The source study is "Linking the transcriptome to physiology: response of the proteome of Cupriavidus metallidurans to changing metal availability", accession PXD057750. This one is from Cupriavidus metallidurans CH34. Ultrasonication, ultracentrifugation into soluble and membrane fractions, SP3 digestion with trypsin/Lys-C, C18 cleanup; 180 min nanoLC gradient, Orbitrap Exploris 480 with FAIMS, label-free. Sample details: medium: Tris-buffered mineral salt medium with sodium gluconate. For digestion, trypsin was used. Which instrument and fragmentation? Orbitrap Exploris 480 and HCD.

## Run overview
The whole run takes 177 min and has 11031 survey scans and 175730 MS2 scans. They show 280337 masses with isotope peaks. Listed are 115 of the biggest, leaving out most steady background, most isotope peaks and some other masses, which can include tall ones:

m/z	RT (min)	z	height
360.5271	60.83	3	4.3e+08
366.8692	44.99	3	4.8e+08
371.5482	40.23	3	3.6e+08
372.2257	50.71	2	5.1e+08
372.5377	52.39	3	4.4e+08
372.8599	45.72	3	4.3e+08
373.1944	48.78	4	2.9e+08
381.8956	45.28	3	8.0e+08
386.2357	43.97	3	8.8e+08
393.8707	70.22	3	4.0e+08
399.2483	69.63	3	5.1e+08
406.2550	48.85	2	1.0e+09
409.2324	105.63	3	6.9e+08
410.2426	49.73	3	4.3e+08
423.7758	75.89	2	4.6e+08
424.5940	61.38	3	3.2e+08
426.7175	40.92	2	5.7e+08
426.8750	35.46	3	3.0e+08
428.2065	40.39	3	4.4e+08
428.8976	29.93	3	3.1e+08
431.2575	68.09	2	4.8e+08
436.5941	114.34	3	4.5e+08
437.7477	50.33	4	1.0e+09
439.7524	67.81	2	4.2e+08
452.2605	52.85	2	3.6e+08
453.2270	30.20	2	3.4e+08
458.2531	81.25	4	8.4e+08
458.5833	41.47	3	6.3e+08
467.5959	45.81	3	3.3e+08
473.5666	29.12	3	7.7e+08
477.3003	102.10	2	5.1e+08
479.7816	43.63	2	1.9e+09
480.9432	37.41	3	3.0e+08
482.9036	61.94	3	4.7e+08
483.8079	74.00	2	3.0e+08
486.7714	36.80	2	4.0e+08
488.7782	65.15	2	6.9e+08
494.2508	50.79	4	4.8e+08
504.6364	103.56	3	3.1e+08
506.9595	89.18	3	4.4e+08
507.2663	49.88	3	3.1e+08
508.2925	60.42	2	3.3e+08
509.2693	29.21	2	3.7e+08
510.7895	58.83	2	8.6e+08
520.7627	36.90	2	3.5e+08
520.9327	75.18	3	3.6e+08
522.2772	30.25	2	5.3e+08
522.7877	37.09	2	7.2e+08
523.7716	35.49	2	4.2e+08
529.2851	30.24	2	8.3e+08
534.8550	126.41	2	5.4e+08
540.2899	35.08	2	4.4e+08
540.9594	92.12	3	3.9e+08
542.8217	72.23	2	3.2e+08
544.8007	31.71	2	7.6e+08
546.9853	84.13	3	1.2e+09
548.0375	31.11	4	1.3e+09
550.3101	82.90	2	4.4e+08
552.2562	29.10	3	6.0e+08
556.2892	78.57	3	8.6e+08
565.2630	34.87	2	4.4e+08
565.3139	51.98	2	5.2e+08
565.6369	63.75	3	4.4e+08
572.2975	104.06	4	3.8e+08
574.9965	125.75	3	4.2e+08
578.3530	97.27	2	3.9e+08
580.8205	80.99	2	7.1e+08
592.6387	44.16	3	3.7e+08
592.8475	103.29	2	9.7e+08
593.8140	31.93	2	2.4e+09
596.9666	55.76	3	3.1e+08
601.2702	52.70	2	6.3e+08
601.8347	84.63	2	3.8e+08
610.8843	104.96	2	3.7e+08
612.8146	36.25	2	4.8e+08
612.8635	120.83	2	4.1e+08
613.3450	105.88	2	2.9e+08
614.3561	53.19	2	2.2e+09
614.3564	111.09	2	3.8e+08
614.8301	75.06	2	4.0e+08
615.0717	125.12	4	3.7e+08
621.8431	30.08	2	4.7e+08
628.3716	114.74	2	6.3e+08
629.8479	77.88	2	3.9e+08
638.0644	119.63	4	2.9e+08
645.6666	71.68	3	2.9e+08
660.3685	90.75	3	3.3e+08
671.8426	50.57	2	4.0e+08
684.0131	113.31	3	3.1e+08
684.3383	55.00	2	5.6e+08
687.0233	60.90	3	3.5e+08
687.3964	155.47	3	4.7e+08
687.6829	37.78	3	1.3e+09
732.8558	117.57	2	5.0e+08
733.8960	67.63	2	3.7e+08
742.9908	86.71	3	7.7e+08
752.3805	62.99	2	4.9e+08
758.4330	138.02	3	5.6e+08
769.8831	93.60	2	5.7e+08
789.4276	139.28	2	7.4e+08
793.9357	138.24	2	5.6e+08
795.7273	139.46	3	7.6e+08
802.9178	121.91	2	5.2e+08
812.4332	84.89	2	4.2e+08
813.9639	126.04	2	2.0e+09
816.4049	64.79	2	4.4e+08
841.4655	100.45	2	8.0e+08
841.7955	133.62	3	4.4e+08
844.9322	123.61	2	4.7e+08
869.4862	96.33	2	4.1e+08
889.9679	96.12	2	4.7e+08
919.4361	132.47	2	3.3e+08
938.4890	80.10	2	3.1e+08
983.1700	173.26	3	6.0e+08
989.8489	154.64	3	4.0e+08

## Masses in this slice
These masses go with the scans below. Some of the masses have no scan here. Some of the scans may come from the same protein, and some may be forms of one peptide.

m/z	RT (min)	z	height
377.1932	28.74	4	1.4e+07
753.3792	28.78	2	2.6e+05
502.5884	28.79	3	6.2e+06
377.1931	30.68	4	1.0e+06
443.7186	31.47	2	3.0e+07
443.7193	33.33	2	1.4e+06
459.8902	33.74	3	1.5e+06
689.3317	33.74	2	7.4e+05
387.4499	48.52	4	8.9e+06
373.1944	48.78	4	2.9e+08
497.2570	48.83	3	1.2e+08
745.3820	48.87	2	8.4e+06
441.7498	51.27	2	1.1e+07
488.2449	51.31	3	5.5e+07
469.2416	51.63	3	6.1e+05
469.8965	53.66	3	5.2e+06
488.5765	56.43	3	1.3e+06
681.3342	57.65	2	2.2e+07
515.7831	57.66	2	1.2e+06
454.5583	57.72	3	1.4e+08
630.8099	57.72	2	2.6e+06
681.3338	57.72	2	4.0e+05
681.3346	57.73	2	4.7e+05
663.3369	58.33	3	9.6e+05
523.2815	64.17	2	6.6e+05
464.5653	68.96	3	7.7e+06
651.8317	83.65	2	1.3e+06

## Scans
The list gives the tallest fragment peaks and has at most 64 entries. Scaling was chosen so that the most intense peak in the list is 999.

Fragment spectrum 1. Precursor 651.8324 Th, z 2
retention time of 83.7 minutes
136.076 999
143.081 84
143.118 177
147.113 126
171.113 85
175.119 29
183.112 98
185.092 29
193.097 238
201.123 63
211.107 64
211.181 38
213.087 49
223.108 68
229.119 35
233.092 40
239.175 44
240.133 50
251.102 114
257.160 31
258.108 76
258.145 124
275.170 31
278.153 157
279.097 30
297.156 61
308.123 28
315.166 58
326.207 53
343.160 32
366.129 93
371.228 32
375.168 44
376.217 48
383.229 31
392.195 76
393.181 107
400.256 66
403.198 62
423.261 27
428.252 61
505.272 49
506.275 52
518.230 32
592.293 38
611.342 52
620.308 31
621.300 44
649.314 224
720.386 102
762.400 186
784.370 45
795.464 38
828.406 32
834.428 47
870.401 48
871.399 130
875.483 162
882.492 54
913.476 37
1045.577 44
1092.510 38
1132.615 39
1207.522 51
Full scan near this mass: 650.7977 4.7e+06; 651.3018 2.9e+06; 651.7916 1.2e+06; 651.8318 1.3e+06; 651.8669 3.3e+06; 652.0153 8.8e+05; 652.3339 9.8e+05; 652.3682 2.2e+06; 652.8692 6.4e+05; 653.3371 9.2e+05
Annotated peaks:
y_1+ +K 147.113
y_3+ +YL 423.261
y_5+ +ST 611.342
y_7+ +AI 795.464
y_8+ +S 882.492
b_2+ +AA 143.081
b_3+ +D 258.108
DYS internal 366.129
immonium Y 136.076
Ranking:
#1 AADYSAISTYLK (0.85)

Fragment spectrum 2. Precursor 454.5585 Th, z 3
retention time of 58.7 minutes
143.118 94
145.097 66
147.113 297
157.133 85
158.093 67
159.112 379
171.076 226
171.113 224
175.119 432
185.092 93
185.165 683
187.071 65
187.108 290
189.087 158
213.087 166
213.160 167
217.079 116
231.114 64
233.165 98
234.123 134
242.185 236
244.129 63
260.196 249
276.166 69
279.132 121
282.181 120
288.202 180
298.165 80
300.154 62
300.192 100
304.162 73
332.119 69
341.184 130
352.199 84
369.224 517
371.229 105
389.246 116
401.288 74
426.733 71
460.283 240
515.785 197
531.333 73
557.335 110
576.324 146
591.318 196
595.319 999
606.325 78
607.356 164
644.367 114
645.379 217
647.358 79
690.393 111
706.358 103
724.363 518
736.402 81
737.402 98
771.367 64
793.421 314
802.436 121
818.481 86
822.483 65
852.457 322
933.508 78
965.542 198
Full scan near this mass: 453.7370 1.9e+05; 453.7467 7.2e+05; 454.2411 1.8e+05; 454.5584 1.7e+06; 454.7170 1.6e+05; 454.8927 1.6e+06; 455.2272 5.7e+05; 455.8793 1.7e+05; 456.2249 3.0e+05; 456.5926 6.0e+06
Annotated peaks:
y_1+ +K 147.113
y_2+ +L 260.196
y_3+ +E 389.246
y_4+ +A 460.283
y_5+ +M 591.318
y_6+ +V 690.393
y_7+ +K 818.481
y_8+ +D 933.508
y_9++ +P 515.785
b_2+ +TD 217.079
y_2-H2O+ 242.185
y_3-H2O+ 371.229
a_2+ 189.087
Ranking:
#1 TDDPDKVMAELK (0.99)
Another precursor seems to contribute: VLSVLKEPEPPR/3 at m/z 455.27, with y_1+ 175.119, b_2+ 213.160, b_3+ 300.192, y_3+ 369.224, y_5+ 595.319, y_6+ 724.363, y_7+ 852.457, y_8+ 965.542

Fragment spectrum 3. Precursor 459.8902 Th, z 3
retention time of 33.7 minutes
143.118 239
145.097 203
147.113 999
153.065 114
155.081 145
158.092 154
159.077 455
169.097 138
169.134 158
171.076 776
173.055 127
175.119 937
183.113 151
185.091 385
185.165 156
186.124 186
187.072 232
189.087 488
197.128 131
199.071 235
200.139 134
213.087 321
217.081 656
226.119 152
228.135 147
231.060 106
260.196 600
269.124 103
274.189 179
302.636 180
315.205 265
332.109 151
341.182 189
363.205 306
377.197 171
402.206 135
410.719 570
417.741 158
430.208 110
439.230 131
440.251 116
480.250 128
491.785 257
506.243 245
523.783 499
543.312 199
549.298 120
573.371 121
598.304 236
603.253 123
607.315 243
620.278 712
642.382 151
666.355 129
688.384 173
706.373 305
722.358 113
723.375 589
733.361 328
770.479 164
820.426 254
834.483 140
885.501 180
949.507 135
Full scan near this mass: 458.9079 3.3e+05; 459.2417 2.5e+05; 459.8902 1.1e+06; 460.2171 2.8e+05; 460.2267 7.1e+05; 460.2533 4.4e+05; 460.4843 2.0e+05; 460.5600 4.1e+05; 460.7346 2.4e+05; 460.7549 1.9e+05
Against scan 2, the neutral mass is about 16.00 Da heavier. The peaks in common include scan 2's b_2+, y_1+ and y_2+. Moved by the same mass, divided by the ion's charge: scan 2's y_5+ to 607.315, y_6+ to 706.373, y_7+ to 834.483, y_8+ to 949.507, y_9++ to 523.783.
Annotated peaks:
y_1+ +K 147.113
y_2+ +L 260.196
y_5+ +M(ox)AE 607.315
y_6+ +V 706.373
y_7+ +K 834.483
y_7++ 417.741
y_8+ +D 949.507
y_9++ +P 523.783
b_2+ +TD 217.081
b_3+ +D 332.109
y_5-CH4SO+ 543.312
y_6-CH4SO+ 642.382
y_7-CH4SO+ 770.479
y_8-CH4SO+ 885.501
y_9-CH4SO++ 491.785
b_2-H2O+ 199.071
a_2+ 189.087
PDK internal 341.182
PDKV internal 440.251
Ranking:
#1 TDDPDKVM(ox)AELK (0.99)

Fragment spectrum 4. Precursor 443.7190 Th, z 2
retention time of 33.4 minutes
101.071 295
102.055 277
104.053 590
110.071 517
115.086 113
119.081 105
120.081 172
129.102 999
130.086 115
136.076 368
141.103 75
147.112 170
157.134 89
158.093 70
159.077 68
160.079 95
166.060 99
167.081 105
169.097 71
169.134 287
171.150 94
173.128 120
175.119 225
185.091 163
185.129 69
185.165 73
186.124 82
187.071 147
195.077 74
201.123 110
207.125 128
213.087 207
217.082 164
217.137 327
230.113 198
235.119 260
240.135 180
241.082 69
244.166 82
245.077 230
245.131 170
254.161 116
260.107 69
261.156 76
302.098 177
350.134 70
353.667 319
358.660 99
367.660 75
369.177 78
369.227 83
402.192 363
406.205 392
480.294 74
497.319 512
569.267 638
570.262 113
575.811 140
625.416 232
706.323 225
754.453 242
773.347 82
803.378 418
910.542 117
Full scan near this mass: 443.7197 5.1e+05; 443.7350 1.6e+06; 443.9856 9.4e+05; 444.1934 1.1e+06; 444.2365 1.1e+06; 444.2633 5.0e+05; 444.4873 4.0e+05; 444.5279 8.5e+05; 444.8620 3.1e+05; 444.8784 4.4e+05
Annotated peaks:
y_1+ +K 147.112
y_2+ +N 261.156
y_6+ 773.347
b_2+ +IS 201.123
y_1-H2O+ 129.102
y_1-NH3+ 130.086
a_2+ 173.128
immonium F 120.081
immonium Y 136.076
Ranking:
#1 ISDFYNK (0.90)
Another precursor seems to contribute: IMTQMQEGVEKPRPK/4 at m/z 443.74, with y_2+ 244.166, b_2+ 245.131, y_4+ 497.319, y_5+ 625.416, y_6+ 754.453, y_8+ 910.542

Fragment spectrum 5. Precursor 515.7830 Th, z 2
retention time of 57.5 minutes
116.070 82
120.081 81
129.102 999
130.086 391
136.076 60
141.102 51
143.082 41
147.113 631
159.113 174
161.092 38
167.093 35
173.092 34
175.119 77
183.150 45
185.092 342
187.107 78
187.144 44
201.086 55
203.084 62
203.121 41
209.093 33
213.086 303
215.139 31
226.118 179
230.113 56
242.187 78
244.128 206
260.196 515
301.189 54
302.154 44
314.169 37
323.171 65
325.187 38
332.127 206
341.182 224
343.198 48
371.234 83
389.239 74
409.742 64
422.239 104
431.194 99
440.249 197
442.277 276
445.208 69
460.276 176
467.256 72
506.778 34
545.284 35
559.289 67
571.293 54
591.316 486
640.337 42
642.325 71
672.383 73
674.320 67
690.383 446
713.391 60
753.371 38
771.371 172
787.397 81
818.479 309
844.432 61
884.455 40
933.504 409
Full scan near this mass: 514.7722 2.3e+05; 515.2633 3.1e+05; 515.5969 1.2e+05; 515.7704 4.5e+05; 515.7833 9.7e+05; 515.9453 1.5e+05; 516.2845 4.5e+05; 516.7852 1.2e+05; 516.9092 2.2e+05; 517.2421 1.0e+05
Compared with scan 2, this peptide measures about 331.10 Da lighter. The peaks in common include that scan's y_1+, y_2+, y_3+, y_4+, y_5+, y_6+, y_7+ and y_8+.
Annotated peaks:
y_1+ +K 147.113
y_2+ +L 260.196
y_3+ +E 389.239
y_4+ +A 460.276
y_5+ +M 591.316
y_6+ +V 690.383
y_7+ +K 818.479
y_7++ 409.742
y_8+ +D 933.504
y_8++ 467.256
b_2+ +PD 213.086
b_3+ +K 341.182
b_4+ +V 440.249
b_5+ +M 571.293
b_6+ +A 642.325
b_7+ +E 771.371
b_8+ +L 884.455
y_1-H2O+ 129.102
y_1-NH3+ 130.086
y_2-H2O+ 242.187
b_3-H2O+ 323.171
b_4-H2O+ 422.239
a_2+ 185.092
precursor-H2O++ 506.778
AE-CO internal 173.092
AE internal 201.086
MA internal 203.084
DK internal 244.128
VMA internal 302.154
AEL internal 314.169
MAE internal 332.127
DKV internal 343.198
VMAE internal 431.194
MAEL internal 445.208
Ranking:
#1 PDKVMAELK (0.99)

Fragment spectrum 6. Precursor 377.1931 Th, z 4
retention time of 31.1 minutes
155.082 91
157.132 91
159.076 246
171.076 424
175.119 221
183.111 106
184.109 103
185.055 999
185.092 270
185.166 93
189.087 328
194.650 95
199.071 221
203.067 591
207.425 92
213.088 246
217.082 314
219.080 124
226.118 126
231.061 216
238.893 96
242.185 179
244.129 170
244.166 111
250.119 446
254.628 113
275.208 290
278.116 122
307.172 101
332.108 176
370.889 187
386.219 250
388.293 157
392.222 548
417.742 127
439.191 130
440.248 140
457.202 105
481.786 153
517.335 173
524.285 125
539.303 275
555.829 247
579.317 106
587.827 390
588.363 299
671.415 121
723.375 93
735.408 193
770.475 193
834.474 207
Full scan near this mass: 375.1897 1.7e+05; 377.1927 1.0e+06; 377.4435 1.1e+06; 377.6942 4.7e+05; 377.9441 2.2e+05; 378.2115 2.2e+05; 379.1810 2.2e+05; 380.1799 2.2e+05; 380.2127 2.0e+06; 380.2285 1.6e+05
Relative to scan 3, this peptide measures about 128.09 Da heavier. The peaks in common include scan 3's b_2+ and b_3+. Shifted by that mass, divided by the ion's charge: scan 3's y_1+ to 275.208 (y_2+ here), y_2+ to 388.293 (y_3+ here), y_5+ to 735.408 (y_6+ here), y_6+ to 834.474 (y_7+ here), y_7++ to 481.786 (y_8++ here).
Annotated peaks:
y_2+ +KK 275.208
y_3+ +L 388.293
y_3++ 194.650
y_4+ +E 517.335
y_6+ +M(ox)A 735.408
y_7+ +V 834.474
y_7++ 417.742
y_8++ +K 481.786
y_9++ +D 539.303
y_10++ +P 587.827
y_10+++ 392.222
b_2+ +TD 217.082
b_3+ +D 332.108
y_7-CH4SO+ 770.475
y_10-CH4SO++ 555.829
y_10-NH3++ 579.317
b_2-H2O+ 199.071
a_2+ 189.087
PDKV internal 440.248
Ranking:
#1 TDDPDKVM(ox)AELKK (0.99)

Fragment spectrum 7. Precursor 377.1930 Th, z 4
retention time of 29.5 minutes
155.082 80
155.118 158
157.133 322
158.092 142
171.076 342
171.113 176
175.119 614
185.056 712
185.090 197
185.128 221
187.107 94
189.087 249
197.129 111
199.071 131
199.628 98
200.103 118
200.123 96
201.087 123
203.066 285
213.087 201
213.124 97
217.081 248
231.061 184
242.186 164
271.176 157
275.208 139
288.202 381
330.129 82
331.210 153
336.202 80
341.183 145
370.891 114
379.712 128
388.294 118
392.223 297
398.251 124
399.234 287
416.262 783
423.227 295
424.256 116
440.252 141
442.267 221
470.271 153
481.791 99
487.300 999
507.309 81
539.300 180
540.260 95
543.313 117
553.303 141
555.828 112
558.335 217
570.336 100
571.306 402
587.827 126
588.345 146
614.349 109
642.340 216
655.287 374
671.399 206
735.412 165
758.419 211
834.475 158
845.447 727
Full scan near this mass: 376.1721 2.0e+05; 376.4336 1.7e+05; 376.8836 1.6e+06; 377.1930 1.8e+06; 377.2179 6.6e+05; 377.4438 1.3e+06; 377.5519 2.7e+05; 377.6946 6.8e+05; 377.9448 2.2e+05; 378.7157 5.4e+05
The same precursor as scan 6, but 2 min earlier. Recurring here: that scan's y_2+, y_3+, y_6+, y_7+, y_8++, y_9++, y_10++ and y_10+++.
Annotated peaks:
y_2+ +KK 275.208
y_3+ +L 388.294
y_6+ +M(ox)AE 735.412
y_7+ +V 834.475
y_8++ +K 481.791
y_9++ +D 539.300
y_10++ +P 587.827
y_10+++ 392.223
b_2+ +TD 217.081
y_10-CH4SO++ 555.828
b_2-H2O+ 199.071
a_2+ 189.087
Ranking:
#1 TDDPDKVM(ox)AELKK (0.90)

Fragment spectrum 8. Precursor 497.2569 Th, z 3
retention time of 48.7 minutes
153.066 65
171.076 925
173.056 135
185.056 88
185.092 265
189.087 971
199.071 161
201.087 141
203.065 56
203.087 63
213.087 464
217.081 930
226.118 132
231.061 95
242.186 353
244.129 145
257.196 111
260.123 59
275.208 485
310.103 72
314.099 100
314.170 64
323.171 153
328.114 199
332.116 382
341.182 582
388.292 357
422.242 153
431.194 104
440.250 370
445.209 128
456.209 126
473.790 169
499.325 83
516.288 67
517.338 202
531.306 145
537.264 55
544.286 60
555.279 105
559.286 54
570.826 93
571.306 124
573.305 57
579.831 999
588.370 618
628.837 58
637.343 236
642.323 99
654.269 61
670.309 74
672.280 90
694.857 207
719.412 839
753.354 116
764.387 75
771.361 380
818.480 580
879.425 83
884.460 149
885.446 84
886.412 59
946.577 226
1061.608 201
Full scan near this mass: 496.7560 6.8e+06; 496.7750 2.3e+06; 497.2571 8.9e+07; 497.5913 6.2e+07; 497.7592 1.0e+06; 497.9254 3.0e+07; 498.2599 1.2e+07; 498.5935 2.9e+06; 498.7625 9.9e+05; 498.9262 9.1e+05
Compared with scan 7, the neutral mass is about 15.99 Da lighter. Recurring here: scan 7's b_2+, y_2+ and y_3+. Shifted by that mass, divided by the ion's charge: scan 7's y_6+ to 719.412, y_7+ to 818.480, y_8++ to 473.790, y_9++ to 531.306, y_10++ to 579.831.
Annotated peaks:
y_2+ +KK 275.208
y_3+ +L 388.292
y_4+ +E 517.338
y_5+ +A 588.370
y_6+ +M 719.412
y_7+ +V 818.480
y_8+ +K 946.577
y_8++ 473.790
y_9+ +D 1061.608
y_9++ 531.306
y_10++ +P 579.831
y_11++ +D 637.343
y_12++ +D 694.857
b_2+ +TD 217.081
b_6+ 672.280
b_7+ +V 771.361
y_2-H2O+ 257.196
y_4-H2O+ 499.325
y_10-H2O++ 570.826
y_11-NH3++ 628.837
b_2-H2O+ 199.071
b_3-H2O+ 314.099
b_6-H2O+ 654.269
a_2+ 189.087
DP-CO internal 185.092
AE internal 201.087
DD-CO internal 203.065
MA internal 203.087
DP internal 213.087
DD internal 231.061
LK internal 242.186
DK internal 244.129
AEL internal 314.170
DDP internal 328.114
PDK internal 341.182
VMAE internal 431.194
PDKV internal 440.250
MAEL internal 445.209
DPDK internal 456.209
PDKVMA internal 642.323
Ranking:
#1 TDDPDKVMAELKK (0.99)

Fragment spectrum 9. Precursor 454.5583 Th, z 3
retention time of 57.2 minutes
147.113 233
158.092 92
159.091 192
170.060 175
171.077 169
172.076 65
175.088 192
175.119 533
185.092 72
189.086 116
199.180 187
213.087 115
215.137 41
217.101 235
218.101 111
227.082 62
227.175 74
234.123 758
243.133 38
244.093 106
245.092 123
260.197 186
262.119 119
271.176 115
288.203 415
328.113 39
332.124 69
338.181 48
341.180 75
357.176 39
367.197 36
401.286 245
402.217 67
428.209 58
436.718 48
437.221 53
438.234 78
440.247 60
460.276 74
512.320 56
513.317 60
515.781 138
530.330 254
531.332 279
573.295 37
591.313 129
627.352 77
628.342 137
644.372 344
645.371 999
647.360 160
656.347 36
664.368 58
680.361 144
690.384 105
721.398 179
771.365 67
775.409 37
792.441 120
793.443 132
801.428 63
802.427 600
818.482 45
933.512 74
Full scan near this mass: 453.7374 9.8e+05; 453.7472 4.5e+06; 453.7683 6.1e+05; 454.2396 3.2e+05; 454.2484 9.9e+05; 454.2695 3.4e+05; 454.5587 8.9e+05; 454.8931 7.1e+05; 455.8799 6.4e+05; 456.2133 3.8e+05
The same precursor as scan 2, but 2 min earlier. The peaks in common include scan 2's y_1+, y_2+, y_4+, y_5+, y_6+, y_7+, y_8+ and y_9++.
Annotated peaks:
y_1+ +K 147.113
y_2+ +L 260.197
y_4+ +AE 460.276
y_5+ +M 591.313
y_6+ +V 690.384
y_7+ +K 818.482
y_8+ +D 933.512
y_9++ +P 515.781
y_10++ +D 573.295
a_2+ 189.086
Ranking:
#1 TDDPDKVMAELK (0.90)

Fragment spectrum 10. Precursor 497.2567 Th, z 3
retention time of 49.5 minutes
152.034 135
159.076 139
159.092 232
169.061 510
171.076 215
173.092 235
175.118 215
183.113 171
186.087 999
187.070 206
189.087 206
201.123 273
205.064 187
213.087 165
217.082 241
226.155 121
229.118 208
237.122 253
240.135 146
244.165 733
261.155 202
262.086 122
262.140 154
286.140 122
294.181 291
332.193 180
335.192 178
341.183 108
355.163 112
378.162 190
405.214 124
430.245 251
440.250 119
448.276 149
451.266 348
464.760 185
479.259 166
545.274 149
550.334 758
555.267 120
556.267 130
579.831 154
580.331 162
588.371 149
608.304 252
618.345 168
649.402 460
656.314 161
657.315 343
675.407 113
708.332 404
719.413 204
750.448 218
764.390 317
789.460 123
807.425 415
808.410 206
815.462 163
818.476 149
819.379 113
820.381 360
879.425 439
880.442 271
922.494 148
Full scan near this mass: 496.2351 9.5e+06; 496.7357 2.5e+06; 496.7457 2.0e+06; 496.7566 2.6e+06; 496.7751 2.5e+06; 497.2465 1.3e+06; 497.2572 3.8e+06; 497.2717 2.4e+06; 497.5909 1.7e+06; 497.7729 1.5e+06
The same precursor as scan 8. Shared peaks include scan 8's b_2+, y_5+, y_6+, y_7+ and y_10++.
Annotated peaks:
y_5+ 588.371
y_6+ +M 719.413
y_7+ +V 818.476
y_10++ +PDK 579.831
b_2+ +TD 217.082
a_2+ 189.087
y_10++ M+1 580.331
Ranking:
#1 TDDPDKVMAELKK (0.90)
Another precursor seems to contribute: IDGVEFAGGK/2 at m/z 496.76, with b_2+ 229.118, y_3+ 261.155, b_3+ 286.140, y_4+ 332.193, y_5+ 479.259, y_6+ 608.304, y_8+ 764.390, y_9+ 879.425

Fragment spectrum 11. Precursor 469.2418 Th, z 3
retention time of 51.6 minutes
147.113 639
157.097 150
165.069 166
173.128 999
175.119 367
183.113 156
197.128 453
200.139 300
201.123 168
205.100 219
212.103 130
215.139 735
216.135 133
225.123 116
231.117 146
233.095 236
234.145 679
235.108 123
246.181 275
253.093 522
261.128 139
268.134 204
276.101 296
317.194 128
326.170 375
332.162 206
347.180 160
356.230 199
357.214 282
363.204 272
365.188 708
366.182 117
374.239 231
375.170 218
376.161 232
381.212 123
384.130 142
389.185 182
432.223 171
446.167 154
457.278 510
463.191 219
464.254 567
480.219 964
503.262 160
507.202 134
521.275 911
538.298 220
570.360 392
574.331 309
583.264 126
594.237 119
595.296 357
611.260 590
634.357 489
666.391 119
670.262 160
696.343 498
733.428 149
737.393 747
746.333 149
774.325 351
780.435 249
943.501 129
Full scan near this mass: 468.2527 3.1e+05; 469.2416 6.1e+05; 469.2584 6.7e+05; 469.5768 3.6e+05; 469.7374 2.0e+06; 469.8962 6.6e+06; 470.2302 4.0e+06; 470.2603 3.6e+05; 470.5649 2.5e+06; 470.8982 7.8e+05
Relative to scan 4, this peptide measures about 519.28 Da heavier. The peaks in common include that scan's b_2+. Moved by the same mass: that scan's y_1+ to 666.391 (y_5+ here), y_2+ to 780.435 (y_6+ here).
Annotated peaks:
y_1+ +R 175.119
y_4+ +SYI 538.298
y_5+ +K 666.391
y_6+ +N 780.435
y_7+ +Y 943.501
b_2+ +IS 201.123
y_4-NH3+ 521.275
b_2-H2O+ 183.113
a_2+ 173.128
Ranking:
#1 ISDFYNKSYIR (0.99)
Another precursor seems to contribute: NIHDMYLM(ox)QVK/3 at m/z 469.90, with y_1+ 147.113, y_2+ 246.181, y_3+ 374.239, b_4+ 480.219, b_5+ 611.260, y_5+ 634.357, b_6+ 774.325

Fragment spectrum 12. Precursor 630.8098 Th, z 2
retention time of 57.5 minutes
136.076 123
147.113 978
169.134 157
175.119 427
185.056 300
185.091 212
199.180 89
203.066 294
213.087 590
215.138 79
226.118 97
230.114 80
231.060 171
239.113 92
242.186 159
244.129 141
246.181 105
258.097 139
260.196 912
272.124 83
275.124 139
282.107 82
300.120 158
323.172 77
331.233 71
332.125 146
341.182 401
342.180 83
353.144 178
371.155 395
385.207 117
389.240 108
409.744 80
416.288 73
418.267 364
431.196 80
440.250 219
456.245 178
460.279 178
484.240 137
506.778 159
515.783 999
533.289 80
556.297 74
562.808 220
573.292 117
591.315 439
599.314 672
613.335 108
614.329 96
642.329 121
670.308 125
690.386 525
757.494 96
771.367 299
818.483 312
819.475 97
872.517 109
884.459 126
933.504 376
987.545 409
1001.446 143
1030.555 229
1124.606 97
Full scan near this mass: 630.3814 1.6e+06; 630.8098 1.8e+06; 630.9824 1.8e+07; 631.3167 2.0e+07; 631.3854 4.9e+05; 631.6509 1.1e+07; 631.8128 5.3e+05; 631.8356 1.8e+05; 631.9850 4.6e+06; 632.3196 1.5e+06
Against scan 9, this peptide measures about 101.05 Da lighter. The two peak together, so the shorter may have broken off the longer in the ion source. The peaks in common include that scan's y_2+, y_4+, y_5+, y_6+, y_7+, y_8+, y_9++ and y_10++.
Annotated peaks:
y_1+ +K 147.113
y_2+ +L 260.196
y_3+ +E 389.240
y_4+ +A 460.279
y_5+ +M 591.315
y_6+ +V 690.386
y_7+ +K 818.483
y_7++ 409.744
y_8+ +D 933.504
y_9+ +P 1030.555
y_9++ 515.783
y_10++ +D 573.292
b_2+ +DD 231.060
b_6+ 670.308
y_2-H2O+ 242.186
y_9-H2O++ 506.778
a_2+ 203.066
a_3+ 300.120
DP-CO internal 185.091
DP internal 213.087
DK internal 244.129
MAE internal 332.125
PDK internal 341.182
VMAE internal 431.196
PDKV internal 440.250
PDKVMA internal 642.329
Ranking:
#1 DDPDKVMAELK (0.99)

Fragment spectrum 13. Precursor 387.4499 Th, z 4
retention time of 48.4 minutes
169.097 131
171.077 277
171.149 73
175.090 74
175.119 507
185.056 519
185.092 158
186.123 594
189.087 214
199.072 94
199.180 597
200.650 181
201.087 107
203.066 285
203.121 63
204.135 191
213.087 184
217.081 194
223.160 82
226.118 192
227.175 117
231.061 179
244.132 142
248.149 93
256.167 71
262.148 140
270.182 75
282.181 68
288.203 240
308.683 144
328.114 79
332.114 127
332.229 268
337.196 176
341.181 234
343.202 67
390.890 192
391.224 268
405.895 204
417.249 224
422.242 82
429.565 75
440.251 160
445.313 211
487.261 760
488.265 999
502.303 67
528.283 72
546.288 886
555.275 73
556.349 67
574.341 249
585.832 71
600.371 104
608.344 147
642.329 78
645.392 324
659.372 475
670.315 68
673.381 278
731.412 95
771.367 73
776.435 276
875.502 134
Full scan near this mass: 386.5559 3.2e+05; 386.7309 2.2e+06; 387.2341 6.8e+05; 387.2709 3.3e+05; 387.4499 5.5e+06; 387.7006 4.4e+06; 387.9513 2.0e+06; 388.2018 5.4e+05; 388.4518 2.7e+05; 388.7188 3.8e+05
Against scan 8, this peptide measures about 57.02 Da heavier. Shared peaks include scan 8's b_2+. Shifted by that mass: that scan's y_2+ to 332.229, y_3+ to 445.313, y_5+ to 645.392, y_6+ to 776.435, y_7+ to 875.502.
Annotated peaks:
y_1+ +K(cam) 204.135
y_2+ +K 332.229
y_3+ +L 445.313
y_3++ 223.160
y_5+ +AE 645.392
y_6+ +M 776.435
y_7+ +V 875.502
y_8++ +K 502.303
y_10++ +PD 608.344
y_10+++ 405.895
b_2+ +TD 217.081
b_3+ +D 332.114
y_1-H2O+ 186.123
y_4-H2O+ 556.349
b_2-H2O+ 199.072
a_2+ 189.087
Ranking:
#1 TDDPDKVMAELKK(cam) (0.70)

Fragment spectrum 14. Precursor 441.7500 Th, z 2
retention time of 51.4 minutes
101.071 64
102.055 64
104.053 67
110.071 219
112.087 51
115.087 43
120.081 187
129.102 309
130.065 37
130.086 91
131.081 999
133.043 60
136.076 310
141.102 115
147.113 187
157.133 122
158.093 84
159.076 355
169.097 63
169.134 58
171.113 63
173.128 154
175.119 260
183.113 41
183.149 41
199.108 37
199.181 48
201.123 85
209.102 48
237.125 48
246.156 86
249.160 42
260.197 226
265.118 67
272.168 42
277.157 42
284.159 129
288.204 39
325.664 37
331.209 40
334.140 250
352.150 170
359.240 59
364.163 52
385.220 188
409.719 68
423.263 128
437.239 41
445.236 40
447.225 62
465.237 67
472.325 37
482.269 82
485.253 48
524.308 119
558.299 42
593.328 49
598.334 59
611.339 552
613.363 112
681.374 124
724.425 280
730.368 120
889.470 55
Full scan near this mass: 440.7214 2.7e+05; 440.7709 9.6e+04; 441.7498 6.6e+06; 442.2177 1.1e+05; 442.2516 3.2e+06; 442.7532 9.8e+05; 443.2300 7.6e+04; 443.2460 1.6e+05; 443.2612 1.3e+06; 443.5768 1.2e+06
Compared with scan 1, the neutral mass is about 420.16 Da lighter. Recurring here: that scan's y_1+, y_3+ and y_5+.
Annotated peaks:
y_1+ +K 147.113
y_2+ +L 260.197
y_3+ +Y 423.263
y_4+ +T 524.308
y_5+ +S 611.339
y_6+ +I 724.425
b_2+ +SA 159.076
y_1-H2O+ 129.102
y_1-NH3+ 130.086
y_5-H2O+ 593.328
a_2+ 131.081
IS-CO internal 173.128
IS-H2O internal 183.113
IS internal 201.123
TY-CO internal 237.125
YL-CO internal 249.160
TY internal 265.118
YL internal 277.157
STY-H2O internal 334.140
STY internal 352.150
ISTY internal 465.237
immonium Y 136.076
Ranking:
#1 SAISTYLK (0.99)

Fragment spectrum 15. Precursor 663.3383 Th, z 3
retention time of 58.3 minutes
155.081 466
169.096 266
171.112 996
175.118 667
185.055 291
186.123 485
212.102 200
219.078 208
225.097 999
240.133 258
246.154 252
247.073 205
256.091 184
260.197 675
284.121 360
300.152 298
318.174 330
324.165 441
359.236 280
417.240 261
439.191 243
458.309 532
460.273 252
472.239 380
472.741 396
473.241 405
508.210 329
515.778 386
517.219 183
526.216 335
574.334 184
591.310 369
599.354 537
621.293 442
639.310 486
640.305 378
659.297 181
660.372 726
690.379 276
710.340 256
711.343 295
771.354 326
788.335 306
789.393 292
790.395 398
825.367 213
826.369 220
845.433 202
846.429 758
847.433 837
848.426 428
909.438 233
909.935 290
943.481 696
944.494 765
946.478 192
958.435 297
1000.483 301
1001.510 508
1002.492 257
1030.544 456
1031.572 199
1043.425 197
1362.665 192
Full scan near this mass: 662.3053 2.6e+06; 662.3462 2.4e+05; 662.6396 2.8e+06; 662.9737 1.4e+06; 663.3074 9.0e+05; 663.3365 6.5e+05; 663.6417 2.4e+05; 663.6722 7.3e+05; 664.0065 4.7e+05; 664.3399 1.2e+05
Annotated peaks:
y_2+ +LK 260.197
y_4+ +AE 460.273
y_5+ +M 591.310
y_6+ +V 690.379
y_9+ +PDK 1030.544
y_9++ 515.778
y_16++ 909.438
b_2+ +AV 171.112
b_3+ +E 300.152
b_9+ 958.435
y_16++ M+1 909.935
Ranking:
#1 AVEAAK(cam)TDDPDKVMAELK (0.35)

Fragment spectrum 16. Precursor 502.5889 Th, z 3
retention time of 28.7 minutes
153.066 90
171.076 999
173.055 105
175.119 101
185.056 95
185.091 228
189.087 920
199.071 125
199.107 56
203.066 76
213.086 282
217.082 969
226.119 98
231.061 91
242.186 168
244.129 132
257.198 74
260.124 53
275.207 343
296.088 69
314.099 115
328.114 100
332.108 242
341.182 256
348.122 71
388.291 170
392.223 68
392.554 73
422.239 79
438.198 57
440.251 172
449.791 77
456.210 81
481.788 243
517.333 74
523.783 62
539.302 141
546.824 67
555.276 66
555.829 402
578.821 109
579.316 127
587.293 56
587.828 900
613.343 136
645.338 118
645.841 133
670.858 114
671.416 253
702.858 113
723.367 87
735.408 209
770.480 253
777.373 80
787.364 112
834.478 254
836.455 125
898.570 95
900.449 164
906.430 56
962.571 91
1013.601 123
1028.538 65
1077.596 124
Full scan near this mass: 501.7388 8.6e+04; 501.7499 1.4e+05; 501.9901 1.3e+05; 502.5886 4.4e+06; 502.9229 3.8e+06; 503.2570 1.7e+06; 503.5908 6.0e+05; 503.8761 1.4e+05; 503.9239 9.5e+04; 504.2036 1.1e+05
Same neutral mass as scan 6, at another charge, but 2 min earlier. Shared peaks include scan 6's y_3+, y_4+, y_6+, y_7+, y_8++, y_9++, y_10++ and y_10+++.
Annotated peaks:
y_2+ +KK 275.207
y_3+ +L 388.291
y_4+ +E 517.333
y_6+ +M(ox)A 735.408
y_7+ +V 834.478
y_8+ +K 962.571
y_8++ 481.788
y_9+ +D 1077.596
y_9++ 539.302
y_10++ +P 587.828
y_10+++ 392.223
y_11++ +D 645.338
y_12++ +D 702.858
b_2+ +TD 217.082
b_3+ +D 332.108
y_2-H2O+ 257.198
y_7-CH4SO+ 770.480
y_8-CH4SO+ 898.570
y_8-CH4SO++ 449.791
y_9-CH4SO+ 1013.601
y_10-CH4SO++ 555.829
y_10-H2O++ 578.821
y_10-NH3++ 579.316
y_11-CH4SO++ 613.343
y_12-CH4SO++ 670.858
b_2-H2O+ 199.071
b_3-H2O+ 314.099
a_2+ 189.087
DP-CO internal 185.091
DD-CO internal 203.066
DP internal 213.086
DD internal 231.061
LK internal 242.186
DK internal 244.129
DDP internal 328.114
PDK internal 341.182
M(ox)AE internal 348.122
PDKV internal 440.251
DPDK internal 456.210
y_10+++ M+1 392.554
y_11++ M+1 645.841
Ranking:
#1 TDDPDKVM(ox)AELKK (0.99)

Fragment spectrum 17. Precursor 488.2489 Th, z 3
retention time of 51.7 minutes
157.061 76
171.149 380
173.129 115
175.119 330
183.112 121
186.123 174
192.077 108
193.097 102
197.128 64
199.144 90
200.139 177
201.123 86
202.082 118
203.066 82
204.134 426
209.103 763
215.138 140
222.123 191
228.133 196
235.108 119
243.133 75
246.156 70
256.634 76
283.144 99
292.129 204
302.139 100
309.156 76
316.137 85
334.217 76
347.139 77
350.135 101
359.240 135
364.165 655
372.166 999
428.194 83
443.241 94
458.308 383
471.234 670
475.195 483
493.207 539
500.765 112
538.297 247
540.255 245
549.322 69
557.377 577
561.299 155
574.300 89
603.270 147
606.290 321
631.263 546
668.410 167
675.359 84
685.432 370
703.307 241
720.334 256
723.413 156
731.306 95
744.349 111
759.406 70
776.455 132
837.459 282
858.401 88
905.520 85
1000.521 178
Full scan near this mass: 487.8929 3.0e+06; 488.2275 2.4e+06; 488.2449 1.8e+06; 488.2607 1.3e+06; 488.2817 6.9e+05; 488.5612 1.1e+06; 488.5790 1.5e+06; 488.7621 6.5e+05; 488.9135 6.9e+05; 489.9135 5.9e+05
Annotated peaks:
y_1+ +R 175.119
y_4+ +SYI 538.297
y_5+ +K(cam) 723.413
y_6+ +N 837.459
y_7+ +Y 1000.521
y_7++ 500.765
y_8++ +F 574.300
b_2+ +IS 201.123
b_2-H2O+ 183.112
a_2+ 173.129
Ranking:
#1 ISDFYNK(cam)SYIR (0.40)

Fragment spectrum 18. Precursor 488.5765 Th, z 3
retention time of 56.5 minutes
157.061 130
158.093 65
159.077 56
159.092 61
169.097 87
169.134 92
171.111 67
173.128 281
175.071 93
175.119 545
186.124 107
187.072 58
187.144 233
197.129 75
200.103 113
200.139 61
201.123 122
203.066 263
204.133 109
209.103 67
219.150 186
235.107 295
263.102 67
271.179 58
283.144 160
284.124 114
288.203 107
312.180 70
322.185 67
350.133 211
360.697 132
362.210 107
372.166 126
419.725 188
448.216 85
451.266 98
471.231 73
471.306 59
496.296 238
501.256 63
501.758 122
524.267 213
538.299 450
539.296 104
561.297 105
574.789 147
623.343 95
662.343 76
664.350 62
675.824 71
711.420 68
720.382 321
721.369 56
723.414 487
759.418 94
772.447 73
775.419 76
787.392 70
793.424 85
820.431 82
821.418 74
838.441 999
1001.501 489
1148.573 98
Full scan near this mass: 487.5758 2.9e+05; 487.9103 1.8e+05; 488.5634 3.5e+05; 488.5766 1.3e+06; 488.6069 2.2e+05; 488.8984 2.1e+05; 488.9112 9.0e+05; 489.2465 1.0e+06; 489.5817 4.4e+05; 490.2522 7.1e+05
Compared with scan 11, this peptide measures about 58.00 Da heavier. The peaks in common include that scan's b_2+, y_1+ and y_4+. Moved by the same mass: scan 11's y_6+ to 838.441, y_7+ to 1001.501.
Annotated peaks:
y_1+ +R 175.119
y_2+ +I 288.203
y_3+ +Y 451.266
y_4+ +S 538.299
y_6+ +NK(cm) 838.441
y_6++ 419.725
y_7+ +Y 1001.501
y_7++ 501.256
y_8+ +F 1148.573
y_8++ 574.789
y_10++ +SD 675.824
b_2+ +IS 201.123
y_1-NH3+ 158.093
y_2-NH3+ 271.179
y_6-H2O+ 820.431
y_6-NH3+ 821.418
a_2+ 173.128
SD-CO internal 175.071
SD internal 203.066
DF-CO internal 235.107
DF internal 263.102
SDF internal 350.133
Ranking:
#1 ISDFYNK(cm)SYIR (0.75)

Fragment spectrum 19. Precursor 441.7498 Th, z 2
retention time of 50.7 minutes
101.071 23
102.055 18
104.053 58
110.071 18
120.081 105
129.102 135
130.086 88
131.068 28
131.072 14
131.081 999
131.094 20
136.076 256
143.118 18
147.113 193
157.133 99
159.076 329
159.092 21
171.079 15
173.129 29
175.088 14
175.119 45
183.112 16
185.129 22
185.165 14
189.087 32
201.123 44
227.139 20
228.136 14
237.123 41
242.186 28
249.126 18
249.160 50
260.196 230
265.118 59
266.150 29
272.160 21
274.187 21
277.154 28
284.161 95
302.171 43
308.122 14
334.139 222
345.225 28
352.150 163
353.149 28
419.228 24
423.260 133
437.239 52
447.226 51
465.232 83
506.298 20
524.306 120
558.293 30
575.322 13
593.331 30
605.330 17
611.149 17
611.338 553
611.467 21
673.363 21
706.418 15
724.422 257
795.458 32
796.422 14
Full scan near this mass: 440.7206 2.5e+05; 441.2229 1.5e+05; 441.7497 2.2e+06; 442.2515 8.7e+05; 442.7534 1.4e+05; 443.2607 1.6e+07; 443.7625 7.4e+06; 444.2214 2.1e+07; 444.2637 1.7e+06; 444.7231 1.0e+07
Same precursor as scan 14. Recurring here: that scan's b_2+, y_1+, y_2+, y_3+, y_4+, y_5+ and y_6+.
Annotated peaks:
y_1+ +K 147.113
y_2+ +L 260.196
y_3+ +Y 423.260
y_4+ +T 524.306
y_5+ +S 611.338
y_6+ +I 724.422
y_7+ +A 795.458
b_2+ +SA 159.076
b_3+ +I 272.160
y_1-H2O+ 129.102
y_1-NH3+ 130.086
y_2-H2O+ 242.186
y_4-H2O+ 506.298
y_5-H2O+ 593.331
y_6-H2O+ 706.418
a_2+ 131.081
AI-CO internal 157.133
IS-CO internal 173.129
IS-H2O internal 183.112
AI internal 185.129
ST internal 189.087
IS internal 201.123
TY-CO internal 237.123
YL-CO internal 249.160
TY internal 265.118
YL internal 277.154
IST-H2O internal 284.161
IST internal 302.171
STY-H2O internal 334.139
STY internal 352.150
ISTY internal 465.232
immonium Y 136.076
Ranking:
#1 SAISTYLK (0.99)

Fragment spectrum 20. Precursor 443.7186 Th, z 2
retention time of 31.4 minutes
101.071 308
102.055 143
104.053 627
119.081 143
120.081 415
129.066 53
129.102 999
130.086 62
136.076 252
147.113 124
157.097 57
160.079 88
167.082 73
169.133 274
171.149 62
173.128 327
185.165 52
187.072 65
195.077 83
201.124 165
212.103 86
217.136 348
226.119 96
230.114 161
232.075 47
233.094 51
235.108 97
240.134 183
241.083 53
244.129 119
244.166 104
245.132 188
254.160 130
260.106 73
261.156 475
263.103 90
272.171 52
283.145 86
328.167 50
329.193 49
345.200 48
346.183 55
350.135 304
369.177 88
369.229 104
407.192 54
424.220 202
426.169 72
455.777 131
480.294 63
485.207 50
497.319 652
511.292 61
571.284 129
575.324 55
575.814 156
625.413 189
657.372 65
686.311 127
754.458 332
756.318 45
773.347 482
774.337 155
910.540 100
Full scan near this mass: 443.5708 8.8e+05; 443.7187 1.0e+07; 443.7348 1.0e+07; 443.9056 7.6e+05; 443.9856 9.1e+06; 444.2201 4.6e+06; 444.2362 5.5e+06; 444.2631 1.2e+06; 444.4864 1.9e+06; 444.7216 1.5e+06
The same precursor as scan 4, but 2 min earlier. Recurring here: that scan's b_2+, y_1+, y_2+ and y_6+.
Annotated peaks:
y_1+ +K 147.113
y_2+ +N 261.156
y_3+ +Y 424.220
y_4+ +F 571.284
y_5+ +D 686.311
y_6+ +S 773.347
b_2+ +IS 201.124
y_1-H2O+ 129.102
y_1-NH3+ 130.086
y_2-NH3+ 244.129
y_3-NH3+ 407.192
y_6-NH3+ 756.318
a_2+ 173.128
SDF internal 350.135
DFY internal 426.169
immonium F 120.081
immonium Y 136.076
Ranking:
#1 ISDFYNK (0.99)

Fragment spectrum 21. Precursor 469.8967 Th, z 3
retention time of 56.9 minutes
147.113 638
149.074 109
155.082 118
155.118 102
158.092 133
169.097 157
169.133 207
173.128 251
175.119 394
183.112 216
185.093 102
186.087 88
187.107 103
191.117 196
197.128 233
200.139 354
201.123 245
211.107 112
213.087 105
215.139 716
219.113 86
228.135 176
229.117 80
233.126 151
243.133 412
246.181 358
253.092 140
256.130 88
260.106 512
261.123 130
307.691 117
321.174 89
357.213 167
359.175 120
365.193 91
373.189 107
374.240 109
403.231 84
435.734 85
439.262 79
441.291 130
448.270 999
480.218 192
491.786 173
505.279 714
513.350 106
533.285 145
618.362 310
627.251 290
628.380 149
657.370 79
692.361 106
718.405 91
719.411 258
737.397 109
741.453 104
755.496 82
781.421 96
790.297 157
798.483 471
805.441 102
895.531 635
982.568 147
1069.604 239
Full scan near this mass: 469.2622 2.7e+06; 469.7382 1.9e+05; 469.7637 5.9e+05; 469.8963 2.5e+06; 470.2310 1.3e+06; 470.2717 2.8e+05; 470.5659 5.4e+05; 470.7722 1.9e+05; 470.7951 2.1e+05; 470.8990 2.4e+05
Annotated peaks:
y_1+ +K 147.113
y_2+ +V 246.181
y_3+ +Q 374.240
y_4+ +M 505.279
y_5+ +L 618.362
y_6+ +Y 781.421
b_2+ +NI 228.135
b_3+ +H 365.193
b_4+ +D 480.218
b_5+ +M(ox) 627.251
y_3-NH3+ 357.213
b_2-NH3+ 211.107
a_2+ 200.139
MQV internal 359.175
LMQ internal 373.189
Ranking:
#1 NIHDM(ox)YLMQVK (0.99)

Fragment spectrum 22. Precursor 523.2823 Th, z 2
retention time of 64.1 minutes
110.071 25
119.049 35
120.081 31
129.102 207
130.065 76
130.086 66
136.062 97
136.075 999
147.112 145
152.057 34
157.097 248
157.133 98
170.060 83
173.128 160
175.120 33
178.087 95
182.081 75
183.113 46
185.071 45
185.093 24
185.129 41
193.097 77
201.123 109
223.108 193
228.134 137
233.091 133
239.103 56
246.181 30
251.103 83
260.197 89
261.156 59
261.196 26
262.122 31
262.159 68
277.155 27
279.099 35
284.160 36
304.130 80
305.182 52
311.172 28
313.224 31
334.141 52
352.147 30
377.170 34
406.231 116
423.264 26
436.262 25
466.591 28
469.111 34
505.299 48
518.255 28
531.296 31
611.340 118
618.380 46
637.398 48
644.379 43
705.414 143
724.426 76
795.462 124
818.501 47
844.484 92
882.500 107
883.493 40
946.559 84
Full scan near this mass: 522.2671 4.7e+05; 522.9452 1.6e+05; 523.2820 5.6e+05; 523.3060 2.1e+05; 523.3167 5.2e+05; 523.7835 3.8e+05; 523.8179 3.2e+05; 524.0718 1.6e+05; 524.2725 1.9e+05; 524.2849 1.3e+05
Against scan 14, the neutral mass is about 163.06 Da heavier. The peaks in common include scan 14's y_1+, y_2+, y_3+, y_5+ and y_6+.
Annotated peaks:
y_1+ +K 147.112
y_2+ +L 260.197
y_3+ +Y 423.264
y_5+ +ST 611.340
y_6+ +I 724.426
y_7+ +A 795.462
y_8+ +S 882.500
b_2+ +YS 251.103
y_1-H2O+ 129.102
y_1-NH3+ 130.086
y_3-NH3+ 406.231
b_2-H2O+ 233.091
b_3-H2O+ 304.130
a_2+ 223.108
AI-CO internal 157.133
IS-CO internal 173.128
IS-H2O internal 183.113
AI internal 185.129
IS internal 201.123
YL internal 277.155
immonium Y 136.075
Ranking:
#1 YSAISTYLK (0.99)

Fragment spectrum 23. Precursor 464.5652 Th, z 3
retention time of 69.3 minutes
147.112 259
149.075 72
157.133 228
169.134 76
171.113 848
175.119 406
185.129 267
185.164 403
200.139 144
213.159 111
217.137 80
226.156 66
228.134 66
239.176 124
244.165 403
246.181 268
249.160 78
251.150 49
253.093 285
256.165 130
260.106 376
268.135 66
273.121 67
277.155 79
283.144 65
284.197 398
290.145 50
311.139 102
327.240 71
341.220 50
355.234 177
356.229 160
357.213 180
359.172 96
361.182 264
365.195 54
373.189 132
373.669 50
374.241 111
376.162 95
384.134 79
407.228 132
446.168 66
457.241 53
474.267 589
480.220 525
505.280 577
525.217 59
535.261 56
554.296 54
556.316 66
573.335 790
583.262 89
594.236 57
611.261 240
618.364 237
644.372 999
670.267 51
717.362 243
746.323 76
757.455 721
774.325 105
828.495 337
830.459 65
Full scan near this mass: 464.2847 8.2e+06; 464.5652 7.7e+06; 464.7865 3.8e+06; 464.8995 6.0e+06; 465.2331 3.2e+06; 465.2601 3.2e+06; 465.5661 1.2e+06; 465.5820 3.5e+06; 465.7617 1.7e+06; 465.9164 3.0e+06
Relative to scan 21, the neutral mass is about 15.99 Da lighter. Shared peaks include that scan's b_2+, b_3+, b_4+, y_1+, y_2+, y_3+, y_4+ and y_5+. Shifted by that mass: that scan's b_5+ to 611.261.
Annotated peaks:
y_1+ +K 147.112
y_2+ +V 246.181
y_3+ +Q 374.241
y_4+ +M 505.280
y_5+ +L 618.364
b_2+ +NI 228.134
b_3+ +H 365.195
b_4+ +D 480.220
b_5+ +M 611.261
b_6+ +Y 774.325
y_3-H2O+ 356.229
y_3-NH3+ 357.213
b_5-NH3+ 594.236
a_2+ 200.139
a_5+ 583.262
MQV internal 359.172
LMQ internal 373.189
HDM internal 384.134
Ranking:
#1 NIHDMYLMQVK (0.99)
Another precursor seems to contribute: VALAVLADR/2 at m/z 464.28, with b_2+ 171.113, y_1+ 175.119, b_3+ 284.197, y_2+ 290.145, b_4+ 355.234, y_3+ 361.182, y_4+ 474.267, y_5+ 573.335, y_6+ 644.372, y_7+ 757.455, y_8+ 828.495

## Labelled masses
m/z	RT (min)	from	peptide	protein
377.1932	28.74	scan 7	TDDPDKVM(ox)AELKK	ABC-type transporter, periplasmic component (Q1LHI6)
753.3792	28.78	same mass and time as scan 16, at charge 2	TDDPDKVM(ox)AELKK	ABC-type transporter, periplasmic component (Q1LHI6)
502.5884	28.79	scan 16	TDDPDKVM(ox)AELKK	ABC-type transporter, periplasmic component (Q1LHI6)
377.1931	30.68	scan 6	TDDPDKVM(ox)AELKK	ABC-type transporter, periplasmic component (Q1LHI6)
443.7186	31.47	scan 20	ISDFYNK	ABC-type transporter, periplasmic component (Q1LHI6)
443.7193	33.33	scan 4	ISDFYNK	ABC-type transporter, periplasmic component (Q1LHI6)
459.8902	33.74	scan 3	TDDPDKVM(ox)AELK	ABC-type transporter, periplasmic component (Q1LHI6)
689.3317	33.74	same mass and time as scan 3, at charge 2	TDDPDKVM(ox)AELK	ABC-type transporter, periplasmic component (Q1LHI6)
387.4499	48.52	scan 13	TDDPDKVMAELKK(cam) (uncertain)	ABC-type transporter, periplasmic component (Q1LHI6), if the peptide is right
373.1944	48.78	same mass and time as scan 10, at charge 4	TDDPDKVMAELKK	ABC-type transporter, periplasmic component (Q1LHI6)
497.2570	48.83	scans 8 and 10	TDDPDKVMAELKK	ABC-type transporter, periplasmic component (Q1LHI6)
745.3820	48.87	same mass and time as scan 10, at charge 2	TDDPDKVMAELKK	ABC-type transporter, periplasmic component (Q1LHI6)
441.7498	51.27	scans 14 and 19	SAISTYLK	ABC-type transporter, periplasmic component (Q1LHI6)
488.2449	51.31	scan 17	ISDFYNK(cam)SYIR (only a guess)	ABC-type transporter, periplasmic component (Q1LHI6), if the peptide is right
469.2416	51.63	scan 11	ISDFYNKSYIR	ABC-type transporter, periplasmic component (Q1LHI6)
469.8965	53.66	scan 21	NIHDM(ox)YLMQVK	ABC-type transporter, periplasmic component (Q1LHI6)
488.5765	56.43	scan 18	ISDFYNK(cm)SYIR (uncertain)	ABC-type transporter, periplasmic component (Q1LHI6), if the peptide is right
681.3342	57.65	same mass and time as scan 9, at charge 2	TDDPDKVMAELK	ABC-type transporter, periplasmic component (Q1LHI6)
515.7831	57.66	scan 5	PDKVMAELK	ABC-type transporter, periplasmic component (Q1LHI6)
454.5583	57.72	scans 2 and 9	TDDPDKVMAELK	ABC-type transporter, periplasmic component (Q1LHI6)
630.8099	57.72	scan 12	DDPDKVMAELK	ABC-type transporter, periplasmic component (Q1LHI6)
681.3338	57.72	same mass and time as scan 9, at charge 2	TDDPDKVMAELK	ABC-type transporter, periplasmic component (Q1LHI6)
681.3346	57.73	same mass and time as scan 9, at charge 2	TDDPDKVMAELK	ABC-type transporter, periplasmic component (Q1LHI6)
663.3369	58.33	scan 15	AVEAAK(cam)TDDPDKVMAELK (only a guess)	ABC-type transporter, periplasmic component (Q1LHI6), if the peptide is right
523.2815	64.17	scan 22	YSAISTYLK	ABC-type transporter, periplasmic component (Q1LHI6)
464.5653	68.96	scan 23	NIHDMYLMQVK	ABC-type transporter, periplasmic component (Q1LHI6)
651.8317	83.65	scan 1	AADYSAISTYLK	ABC-type transporter, periplasmic component (Q1LHI6)

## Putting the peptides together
- Scans 1, 2, 3, 4, 5, 6, 7, 8, 9, 10, 11, 12, 14, 16, 19, 20, 21, 22 and 23: 10 peptides of ABC-type transporter, periplasmic component (Rmet_3518, Q1LHI6). These scans cover residues 307-318, 325-337, 340-350 and 355-365 of its 402 residues. Scans 13, 15, 17 and 18 may belong here too.